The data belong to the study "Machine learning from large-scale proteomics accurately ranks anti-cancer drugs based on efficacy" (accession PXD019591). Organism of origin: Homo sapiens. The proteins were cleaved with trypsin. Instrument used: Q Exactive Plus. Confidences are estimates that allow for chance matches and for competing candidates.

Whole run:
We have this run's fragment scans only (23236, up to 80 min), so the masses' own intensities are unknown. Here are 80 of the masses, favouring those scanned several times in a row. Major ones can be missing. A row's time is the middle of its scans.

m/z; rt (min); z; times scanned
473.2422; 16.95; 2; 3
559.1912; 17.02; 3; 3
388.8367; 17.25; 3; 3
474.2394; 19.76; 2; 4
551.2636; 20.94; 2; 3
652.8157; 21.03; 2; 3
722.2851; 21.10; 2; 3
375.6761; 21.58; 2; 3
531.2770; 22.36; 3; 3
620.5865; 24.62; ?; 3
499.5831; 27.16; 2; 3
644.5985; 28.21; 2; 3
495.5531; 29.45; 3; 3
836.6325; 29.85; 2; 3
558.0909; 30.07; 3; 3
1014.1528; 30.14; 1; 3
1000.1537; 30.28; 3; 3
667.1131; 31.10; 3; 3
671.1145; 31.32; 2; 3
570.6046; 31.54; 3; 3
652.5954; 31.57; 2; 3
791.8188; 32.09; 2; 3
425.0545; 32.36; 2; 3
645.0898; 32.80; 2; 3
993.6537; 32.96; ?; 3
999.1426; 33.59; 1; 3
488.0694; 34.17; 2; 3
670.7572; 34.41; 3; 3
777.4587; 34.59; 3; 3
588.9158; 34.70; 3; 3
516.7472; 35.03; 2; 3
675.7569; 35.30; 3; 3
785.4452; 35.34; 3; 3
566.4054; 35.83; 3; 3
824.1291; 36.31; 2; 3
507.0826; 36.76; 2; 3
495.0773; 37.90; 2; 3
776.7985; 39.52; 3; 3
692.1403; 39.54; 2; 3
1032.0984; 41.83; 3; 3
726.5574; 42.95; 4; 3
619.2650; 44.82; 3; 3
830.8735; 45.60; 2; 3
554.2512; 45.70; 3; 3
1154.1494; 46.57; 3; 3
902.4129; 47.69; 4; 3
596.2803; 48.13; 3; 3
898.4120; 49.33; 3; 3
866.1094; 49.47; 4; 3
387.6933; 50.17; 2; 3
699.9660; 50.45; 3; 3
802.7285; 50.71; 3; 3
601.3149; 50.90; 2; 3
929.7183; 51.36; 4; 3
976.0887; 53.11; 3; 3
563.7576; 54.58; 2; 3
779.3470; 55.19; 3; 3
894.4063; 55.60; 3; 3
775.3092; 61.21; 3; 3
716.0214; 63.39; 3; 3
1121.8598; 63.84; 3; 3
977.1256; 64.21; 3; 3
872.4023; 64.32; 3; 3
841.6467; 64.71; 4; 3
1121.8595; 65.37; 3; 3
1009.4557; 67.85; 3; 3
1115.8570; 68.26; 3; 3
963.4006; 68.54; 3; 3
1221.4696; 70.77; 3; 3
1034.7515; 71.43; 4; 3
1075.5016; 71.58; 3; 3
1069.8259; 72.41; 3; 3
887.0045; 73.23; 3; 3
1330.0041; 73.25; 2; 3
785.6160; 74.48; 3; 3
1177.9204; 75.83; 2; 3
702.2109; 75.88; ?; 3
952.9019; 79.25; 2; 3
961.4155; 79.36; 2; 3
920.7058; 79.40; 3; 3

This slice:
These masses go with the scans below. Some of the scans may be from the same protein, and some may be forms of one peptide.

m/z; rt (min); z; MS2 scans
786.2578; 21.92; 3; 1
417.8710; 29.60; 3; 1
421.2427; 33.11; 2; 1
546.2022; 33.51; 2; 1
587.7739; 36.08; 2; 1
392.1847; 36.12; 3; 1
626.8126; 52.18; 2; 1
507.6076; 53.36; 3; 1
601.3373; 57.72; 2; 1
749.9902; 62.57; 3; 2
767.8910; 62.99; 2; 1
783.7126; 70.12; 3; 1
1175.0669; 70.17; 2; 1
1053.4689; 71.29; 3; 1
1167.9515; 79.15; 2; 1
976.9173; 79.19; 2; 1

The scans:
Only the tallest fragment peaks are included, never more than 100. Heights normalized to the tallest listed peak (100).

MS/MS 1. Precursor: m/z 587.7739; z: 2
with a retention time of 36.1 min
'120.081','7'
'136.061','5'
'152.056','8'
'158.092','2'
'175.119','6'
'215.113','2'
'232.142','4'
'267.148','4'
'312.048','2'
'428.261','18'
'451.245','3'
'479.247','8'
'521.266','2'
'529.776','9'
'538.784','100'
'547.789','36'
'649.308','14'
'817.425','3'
Assignments:
y1	175.119
y2	232.142
y4	428.261
b3	451.245
y1-NH3	158.092
y2-NH3	215.113
b5-H3PO4	649.308
a2	267.148
precursor-H3PO4^2	538.784
imm. F	120.081
Candidates, best first:
  FFRES[+79.9663]PVGR - 0.99

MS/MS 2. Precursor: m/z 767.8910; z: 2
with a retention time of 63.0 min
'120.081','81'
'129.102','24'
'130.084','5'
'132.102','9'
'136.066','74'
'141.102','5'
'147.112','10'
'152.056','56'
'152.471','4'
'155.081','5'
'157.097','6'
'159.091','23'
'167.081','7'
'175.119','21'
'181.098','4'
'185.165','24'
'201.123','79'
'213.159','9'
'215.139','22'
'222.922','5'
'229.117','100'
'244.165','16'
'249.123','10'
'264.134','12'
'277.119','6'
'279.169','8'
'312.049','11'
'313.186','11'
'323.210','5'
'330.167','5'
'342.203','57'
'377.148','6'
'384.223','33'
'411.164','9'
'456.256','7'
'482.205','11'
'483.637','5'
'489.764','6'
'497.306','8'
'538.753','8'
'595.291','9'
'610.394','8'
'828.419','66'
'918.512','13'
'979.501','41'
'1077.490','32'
Assignments:
y1	147.112
y2	244.165
y3	411.164
y4	482.205
y5	595.291
b2	229.117
b3	342.203
y1-H2O	129.102
y3-H3PO4	313.186
y4-H3PO4	384.223
y5-H3PO4	497.306
y6-H3PO4	610.394
y9-NH3	1077.490
y9-H2O^2	538.753
a2	201.123
internal LV-CO	185.165
internal LV	213.159
Candidates, best first:
  DILVQEELLAS[+79.9663]PK - 0.99

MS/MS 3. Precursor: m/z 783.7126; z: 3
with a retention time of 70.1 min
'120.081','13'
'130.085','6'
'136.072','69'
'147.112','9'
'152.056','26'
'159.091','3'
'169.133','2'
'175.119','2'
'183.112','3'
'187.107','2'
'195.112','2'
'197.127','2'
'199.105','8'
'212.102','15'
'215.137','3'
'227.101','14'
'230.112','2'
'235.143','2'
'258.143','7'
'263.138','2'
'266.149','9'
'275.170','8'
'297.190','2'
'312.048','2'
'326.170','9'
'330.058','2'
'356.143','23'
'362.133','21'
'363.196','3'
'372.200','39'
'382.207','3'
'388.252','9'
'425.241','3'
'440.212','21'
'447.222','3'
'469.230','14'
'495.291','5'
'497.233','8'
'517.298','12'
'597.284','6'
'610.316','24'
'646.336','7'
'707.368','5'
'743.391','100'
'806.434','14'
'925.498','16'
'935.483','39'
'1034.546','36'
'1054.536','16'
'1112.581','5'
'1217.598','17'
Assignments:
y1	147.112
y2	275.170
y3	388.252
y4	517.298
y5	646.336
y6	743.391
y6^2	372.200
b5	382.207
b6	495.291
b7	610.316
b8	707.368
b9	806.434
b10	935.483
b11	1034.546
y1-NH3	130.085
y2-NH3	258.143
y6-H2O^2	363.196
y8-H3PO4	925.498
y9-H3PO4	1054.536
y10-H3PO4	1217.598
internal PV-CO	169.133
internal PV	197.127
internal PE-CO	199.105
internal GPG	212.102
internal PE	227.101
internal VY-CO	235.143
internal VY	263.138
internal LDP	326.170
internal PEE	356.143
internal PGGLD	440.212
internal LPEE	469.230
internal PEELQ	597.284
Candidates, best first:
  LGPGGLDPVEVYES[+79.9663]LPEELQK - 0.99

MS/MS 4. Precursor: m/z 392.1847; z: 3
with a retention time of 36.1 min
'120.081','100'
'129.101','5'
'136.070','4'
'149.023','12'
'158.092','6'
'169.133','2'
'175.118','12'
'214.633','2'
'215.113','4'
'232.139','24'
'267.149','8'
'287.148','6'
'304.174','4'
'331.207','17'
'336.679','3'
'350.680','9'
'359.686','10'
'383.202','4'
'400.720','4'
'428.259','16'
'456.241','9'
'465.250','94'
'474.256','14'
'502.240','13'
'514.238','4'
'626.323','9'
Same neutral mass as scan 1, in a different charge state and at about the same time. Recurring here: that scan's y1, y2 and y4.
Assignments:
y1	175.118
y2	232.139
y3	331.207
y4	428.259
y4^2	214.633
y8^2	514.238
y1-NH3	158.092
y2-NH3	215.113
y6-H3PO4	626.323
y8-H3PO4^2	465.250
a2	267.149
internal FR	304.174
imm. F	120.081
Candidates, best first:
  FFRES[+79.9663]PVGR - 0.99

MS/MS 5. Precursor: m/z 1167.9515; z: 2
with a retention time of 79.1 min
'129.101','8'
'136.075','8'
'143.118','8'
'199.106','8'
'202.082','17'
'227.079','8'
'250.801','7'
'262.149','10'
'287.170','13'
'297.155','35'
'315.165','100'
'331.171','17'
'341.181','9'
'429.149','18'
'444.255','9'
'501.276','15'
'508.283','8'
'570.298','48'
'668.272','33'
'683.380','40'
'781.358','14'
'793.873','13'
Assignments: no assignments
Candidates, best first: no peptide assigned

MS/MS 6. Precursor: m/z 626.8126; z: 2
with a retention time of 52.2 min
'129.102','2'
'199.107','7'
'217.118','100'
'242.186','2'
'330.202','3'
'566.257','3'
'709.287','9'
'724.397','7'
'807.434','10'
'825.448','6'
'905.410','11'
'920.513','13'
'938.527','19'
Assignments:
y2	217.118
y3	330.202
b2	242.186
b6	709.287
y2-H2O	199.107
b7-H3PO4	724.397
b8-H3PO4	825.448
b8-H2O	905.410
b9-H3PO4	938.527
Candidates, best first:
  KLS[+79.9663]GDQITLPT - 0.99

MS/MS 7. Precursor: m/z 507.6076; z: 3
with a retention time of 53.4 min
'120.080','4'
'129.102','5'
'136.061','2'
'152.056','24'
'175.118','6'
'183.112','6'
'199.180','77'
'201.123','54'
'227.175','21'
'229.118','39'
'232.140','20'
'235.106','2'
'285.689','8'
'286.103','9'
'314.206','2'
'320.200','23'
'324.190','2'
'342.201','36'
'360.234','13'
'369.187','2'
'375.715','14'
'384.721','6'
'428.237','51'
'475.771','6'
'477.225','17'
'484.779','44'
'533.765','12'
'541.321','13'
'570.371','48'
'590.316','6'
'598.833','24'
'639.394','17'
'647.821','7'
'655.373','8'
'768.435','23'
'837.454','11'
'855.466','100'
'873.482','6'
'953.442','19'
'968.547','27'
Assignments:
y1	175.118
y2	232.140
y3	360.234
y5	570.371
y5^2	285.689
y6^2	369.187
y8	953.442
y8^2	477.225
y9^2	533.765
y11^2	647.821
b2	227.175
b3	342.201
y6-H3PO4	639.394
y6-H3PO4^2	320.200
y7-H3PO4	768.435
y7-H3PO4^2	384.721
y8-H3PO4	855.466
y8-H3PO4^2	428.237
y9-H3PO4	968.547
y9-H3PO4^2	484.779
y10-H3PO4^2	541.321
y11-H3PO4^2	598.833
y12-H3PO4^2	655.373
b3-H2O	324.190
a2	199.180
a3	314.206
internal IS-H2O	183.112
internal IS	201.123
internal LD	229.118
Candidates, best first:
  ILDLISES[+79.9663]PIKGR - 0.99

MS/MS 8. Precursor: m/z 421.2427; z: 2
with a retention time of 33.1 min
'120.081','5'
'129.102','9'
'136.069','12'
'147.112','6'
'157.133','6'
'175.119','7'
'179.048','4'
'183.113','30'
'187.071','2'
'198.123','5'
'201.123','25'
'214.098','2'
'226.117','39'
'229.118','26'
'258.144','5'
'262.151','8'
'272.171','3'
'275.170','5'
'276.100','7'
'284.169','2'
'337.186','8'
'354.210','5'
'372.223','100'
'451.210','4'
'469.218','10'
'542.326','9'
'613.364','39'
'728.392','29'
Assignments:
y1	147.112
y2	275.170
y3	372.223
y5	542.326
y6	613.364
y7	728.392
b2	229.118
y1-H2O	129.102
y2-NH3	258.144
y3-H2O	354.210
a2	201.123
internal DA	187.071
internal PQ-CO	198.123
internal PQ	226.117
Candidates, best first:
  LDAGLPQK - 0.99

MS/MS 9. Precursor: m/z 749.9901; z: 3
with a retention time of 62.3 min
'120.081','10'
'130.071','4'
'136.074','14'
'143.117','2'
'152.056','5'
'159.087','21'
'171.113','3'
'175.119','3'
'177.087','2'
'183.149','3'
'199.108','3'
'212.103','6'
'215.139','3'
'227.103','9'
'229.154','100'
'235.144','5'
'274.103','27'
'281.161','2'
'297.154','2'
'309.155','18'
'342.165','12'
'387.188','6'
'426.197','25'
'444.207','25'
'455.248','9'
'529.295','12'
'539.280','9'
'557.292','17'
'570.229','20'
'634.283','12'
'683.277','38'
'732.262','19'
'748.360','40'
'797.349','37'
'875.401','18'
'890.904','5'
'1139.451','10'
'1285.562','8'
Assignments:
y1	175.119
y4	570.229
y5^2	342.165
y6	797.349
Candidates, best first:
  ADTKAQTDIDS[+79.9663]PQNLVT[+79.9663]DR - 0.25
  ADT[+79.9663]KAQTDIDSPQNLVT[+79.9663]DR - 0.15
  ADTKAQT[+79.9663]DIDSPQNLVT[+79.9663]DR - 0.15
The peaks do not settle the modification site.

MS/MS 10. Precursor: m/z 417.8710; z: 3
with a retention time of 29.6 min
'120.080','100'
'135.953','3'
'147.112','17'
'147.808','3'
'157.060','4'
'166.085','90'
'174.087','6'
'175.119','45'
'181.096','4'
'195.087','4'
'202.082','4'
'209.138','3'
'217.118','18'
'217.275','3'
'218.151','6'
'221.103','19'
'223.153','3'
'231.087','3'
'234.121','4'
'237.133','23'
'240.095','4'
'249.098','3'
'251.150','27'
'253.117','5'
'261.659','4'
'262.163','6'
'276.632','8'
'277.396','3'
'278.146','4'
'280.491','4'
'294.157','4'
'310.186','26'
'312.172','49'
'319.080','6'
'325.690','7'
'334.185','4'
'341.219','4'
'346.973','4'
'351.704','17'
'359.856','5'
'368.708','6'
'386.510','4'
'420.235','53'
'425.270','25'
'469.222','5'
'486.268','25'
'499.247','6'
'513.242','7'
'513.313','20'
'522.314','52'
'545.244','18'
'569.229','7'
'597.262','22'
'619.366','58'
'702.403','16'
Assignments:
y1	175.119
y2	312.172
y4	522.314
y4^2	261.659
y5	619.366
y5^2	310.186
y7^2	469.222
b2	202.082
y6-H3PO4	702.403
y6-H3PO4^2	351.704
y7-H3PO4^2	420.235
a2	174.087
internal LH-CO	223.153
internal LH	251.150
internal HT[+79.9663]	319.080
Candidates, best first:
  NSLHT[+79.9663]PPLHR - 0.99

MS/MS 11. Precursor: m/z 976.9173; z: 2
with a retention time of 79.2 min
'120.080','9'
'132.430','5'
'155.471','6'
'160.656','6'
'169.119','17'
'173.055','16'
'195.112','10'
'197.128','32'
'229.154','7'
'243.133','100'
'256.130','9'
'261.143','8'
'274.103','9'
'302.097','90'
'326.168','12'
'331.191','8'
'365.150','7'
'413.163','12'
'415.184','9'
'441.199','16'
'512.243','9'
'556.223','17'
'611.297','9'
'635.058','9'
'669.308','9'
Assignments:
y2	261.143
b2	173.055
b3	302.097
b4	415.184
b5	512.243
b6	611.297
y2-H2O	243.133
a3	274.103
internal PV	197.128
internal PVE	326.168
internal PVED	441.199
internal PVEDD	556.223
internal PVEDDI	669.308
Candidates, best first:
  DGELPVEDDIDLS[+79.9663]DVEL - 0.80

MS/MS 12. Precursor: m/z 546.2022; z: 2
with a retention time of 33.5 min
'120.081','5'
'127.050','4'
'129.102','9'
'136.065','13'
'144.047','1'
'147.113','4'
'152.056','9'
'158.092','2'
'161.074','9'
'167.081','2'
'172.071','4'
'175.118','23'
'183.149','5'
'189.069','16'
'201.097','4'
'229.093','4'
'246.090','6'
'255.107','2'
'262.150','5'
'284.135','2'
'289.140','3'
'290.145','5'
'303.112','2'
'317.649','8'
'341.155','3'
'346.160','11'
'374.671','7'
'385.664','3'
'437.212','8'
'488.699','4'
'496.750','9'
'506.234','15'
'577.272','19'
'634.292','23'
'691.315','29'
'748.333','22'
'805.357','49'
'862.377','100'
Assignments:
y1	175.118
y2	290.145
y3	437.212
b2	189.069
b3	246.090
b4	303.112
y1-NH3	158.092
y4-H3PO4	506.234
y5-H3PO4	577.272
y5-H3PO4^2	289.140
y6-H3PO4	634.292
y6-H3PO4^2	317.649
y7-H3PO4	691.315
y7-H3PO4^2	346.160
y8-H3PO4	748.333
y8-H3PO4^2	374.671
y9-H3PO4	805.357
y10-H3PO4	862.377
a2	161.074
internal GGG	172.071
internal GGGG	229.093
imm. F	120.081
Candidates, best first:
  MGGGGGAS[+79.9663]FDR - 0.99

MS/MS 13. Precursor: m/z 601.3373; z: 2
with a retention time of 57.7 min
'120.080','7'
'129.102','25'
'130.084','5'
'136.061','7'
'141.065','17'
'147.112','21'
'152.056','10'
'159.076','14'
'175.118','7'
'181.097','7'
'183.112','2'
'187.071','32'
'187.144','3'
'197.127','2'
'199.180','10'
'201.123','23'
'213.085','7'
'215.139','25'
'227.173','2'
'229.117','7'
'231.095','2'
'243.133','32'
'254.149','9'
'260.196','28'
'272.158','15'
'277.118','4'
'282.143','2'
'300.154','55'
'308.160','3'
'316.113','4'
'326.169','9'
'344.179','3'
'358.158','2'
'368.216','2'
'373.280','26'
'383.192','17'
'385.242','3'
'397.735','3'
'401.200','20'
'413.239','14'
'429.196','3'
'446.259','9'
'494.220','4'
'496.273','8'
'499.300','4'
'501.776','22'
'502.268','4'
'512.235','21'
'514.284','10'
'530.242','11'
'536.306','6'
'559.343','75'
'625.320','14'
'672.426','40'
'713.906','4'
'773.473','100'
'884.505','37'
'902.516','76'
Assignments:
y1	147.112
y2	260.196
y3	373.280
y5	559.343
y6	672.426
y7	773.473
y8	902.516
b2	187.071
b3	300.154
b4	429.196
b5	530.242
y1-H2O	129.102
y1-NH3	130.084
y8-H2O	884.505
y9-H2O^2	499.300
b3-H2O	282.143
b5-H2O	512.235
b6-H2O	625.320
a2	159.076
a3	272.158
a4	401.200
internal TI-CO	187.144
internal TI-H2O	197.127
internal IL-CO	199.180
internal DI-CO	201.123
internal ET-H2O	213.085
internal TI	215.139
internal IL	227.173
internal DI	229.117
internal ET	231.095
internal IE	243.133
internal IET-H2O	326.169
internal IET	344.179
internal DIE	358.158
internal IGEI	413.239
Candidates, best first:
  ADIETIGEILK - 0.99

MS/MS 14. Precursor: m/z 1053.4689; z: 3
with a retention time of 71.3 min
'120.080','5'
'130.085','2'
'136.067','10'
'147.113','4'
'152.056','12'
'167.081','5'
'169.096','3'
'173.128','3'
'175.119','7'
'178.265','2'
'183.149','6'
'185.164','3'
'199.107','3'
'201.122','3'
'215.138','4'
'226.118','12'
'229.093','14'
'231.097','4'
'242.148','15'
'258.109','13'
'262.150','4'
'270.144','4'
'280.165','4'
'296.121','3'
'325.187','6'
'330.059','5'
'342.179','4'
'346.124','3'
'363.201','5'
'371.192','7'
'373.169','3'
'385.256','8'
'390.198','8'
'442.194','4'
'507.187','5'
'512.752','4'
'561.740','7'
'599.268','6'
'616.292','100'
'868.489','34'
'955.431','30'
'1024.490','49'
Assignments:
y1	147.113
y3	390.198
y5	616.292
y6^2	373.169
y9^2	561.740
b2	229.093
b3	342.179
y1-NH3	130.085
y5-NH3	599.268
y9-H3PO4	1024.490
y9-H3PO4^2	512.752
internal TI	215.138
internal LQ	242.148
internal QE	258.109
internal LQE	371.192
internal EPS[+79.9663]L	507.187
imm. F	120.080
Candidates, best first:
  NNLDTSSSDFTILQEIEEPS[+79.9663]LEPENEK - 0.90

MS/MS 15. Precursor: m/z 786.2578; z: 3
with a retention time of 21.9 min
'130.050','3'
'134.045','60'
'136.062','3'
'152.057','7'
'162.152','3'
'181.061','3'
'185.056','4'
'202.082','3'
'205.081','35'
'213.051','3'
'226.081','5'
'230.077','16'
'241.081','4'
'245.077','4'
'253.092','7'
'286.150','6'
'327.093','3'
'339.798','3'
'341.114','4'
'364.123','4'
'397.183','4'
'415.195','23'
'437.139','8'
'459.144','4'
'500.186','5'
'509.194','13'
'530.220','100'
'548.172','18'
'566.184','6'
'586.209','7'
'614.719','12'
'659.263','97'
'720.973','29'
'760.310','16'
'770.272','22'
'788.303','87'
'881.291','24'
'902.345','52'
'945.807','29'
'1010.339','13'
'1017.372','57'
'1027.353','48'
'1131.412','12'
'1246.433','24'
Assignments:
y1	134.045
y2	205.081
y5	586.209
b2	286.150
b3	415.195
b4	530.220
b5	659.263
b6	788.303
b7	902.345
b8	1017.372
b8^2	509.194
b9	1131.412
b10	1246.433
b3-H2O	397.183
b8-H2O^2	500.186
b10-H2O^2	614.719
b15-H2O^2	945.807
a6	760.310
internal ND-CO	202.082
internal ND	230.077
internal ED	245.077
internal DH	253.092
internal NDND	459.144
Candidates, best first:
  REEDEENDNDNES[+79.9663]DHDEAD - 0.99

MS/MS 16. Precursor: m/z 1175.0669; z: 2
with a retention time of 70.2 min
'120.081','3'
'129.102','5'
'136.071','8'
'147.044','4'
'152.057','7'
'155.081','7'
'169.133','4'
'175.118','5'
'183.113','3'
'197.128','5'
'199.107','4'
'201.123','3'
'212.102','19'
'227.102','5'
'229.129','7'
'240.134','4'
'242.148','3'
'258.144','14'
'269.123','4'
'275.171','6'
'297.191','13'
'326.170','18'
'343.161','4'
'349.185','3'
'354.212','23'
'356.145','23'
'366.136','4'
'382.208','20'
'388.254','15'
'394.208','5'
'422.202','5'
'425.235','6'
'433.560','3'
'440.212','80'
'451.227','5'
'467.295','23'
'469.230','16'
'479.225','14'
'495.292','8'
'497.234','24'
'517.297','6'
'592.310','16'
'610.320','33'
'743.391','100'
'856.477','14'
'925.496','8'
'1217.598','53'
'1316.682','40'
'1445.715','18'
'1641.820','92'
Same neutral mass as scan 3, at another charge and at about the same time. The peaks in common include scan 3's b5, b6, b7, y2, y3, y4 and y6.
Assignments:
y2	275.171
y3	388.254
y4	517.297
y6	743.391
y7	856.477
b5	382.208
b6	495.292
b7	610.320
y1-H2O	129.102
y2-NH3	258.144
y8-H3PO4	925.496
y10-H3PO4	1217.598
y11-H3PO4	1316.682
y12-H3PO4	1445.715
b7-H2O	592.310
a5	354.212
a6	467.295
internal GP	155.081
internal PV-CO	169.133
internal PV	197.128
internal PE-CO	199.107
internal GPG	212.102
internal PE	227.102
internal LQ	242.148
internal GPGG	269.123
internal LDP	326.170
internal GGLD	343.161
internal PEE	356.145
internal PGGLD	440.212
internal LPEE	469.230
Candidates, best first:
  LGPGGLDPVEVYES[+79.9663]LPEELQK - 0.99

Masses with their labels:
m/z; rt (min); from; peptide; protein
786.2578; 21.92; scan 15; REEDEENDNDNES[+79.9663]DHDEAD; CHRAC1
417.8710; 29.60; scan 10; NSLHT[+79.9663]PPLHR; PTK2B
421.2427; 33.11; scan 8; LDAGLPQK; SYNCRIP
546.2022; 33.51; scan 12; MGGGGGAS[+79.9663]FDR; HNRNPM
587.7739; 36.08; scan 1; FFRES[+79.9663]PVGR; PPHLN1
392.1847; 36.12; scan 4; FFRES[+79.9663]PVGR; PPHLN1
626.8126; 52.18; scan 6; KLS[+79.9663]GDQITLPT; EBAG9
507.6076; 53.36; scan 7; ILDLISES[+79.9663]PIKGR; HNRNPK
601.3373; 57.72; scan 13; ADIETIGEILK; HNRNPK
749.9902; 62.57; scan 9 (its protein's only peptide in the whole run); ADTKAQTDIDS[+79.9663]PQNLVT[+79.9663]DR (only a guess); TNN, if the peptide is right (rests on one peptide)
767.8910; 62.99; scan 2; DILVQEELLAS[+79.9663]PK; CHAMP1
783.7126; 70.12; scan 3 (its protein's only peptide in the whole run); LGPGGLDPVEVYES[+79.9663]LPEELQK; CDC37 (rests on one peptide)
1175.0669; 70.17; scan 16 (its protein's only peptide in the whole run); LGPGGLDPVEVYES[+79.9663]LPEELQK; CDC37 (rests on one peptide)
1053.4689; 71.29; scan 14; NNLDTSSSDFTILQEIEEPS[+79.9663]LEPENEK; SAFB
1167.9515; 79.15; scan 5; unknown; -
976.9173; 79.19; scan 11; DGELPVEDDIDLS[+79.9663]DVEL (uncertain); PDIA6, if the peptide is right

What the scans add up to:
- Scans 7 and 13: 2 peptides of Heterogeneous nuclear ribonucleoprotein K (HNRNPK, P61978). These scans cover residues 92-102 and 209-221 of its 463 residues.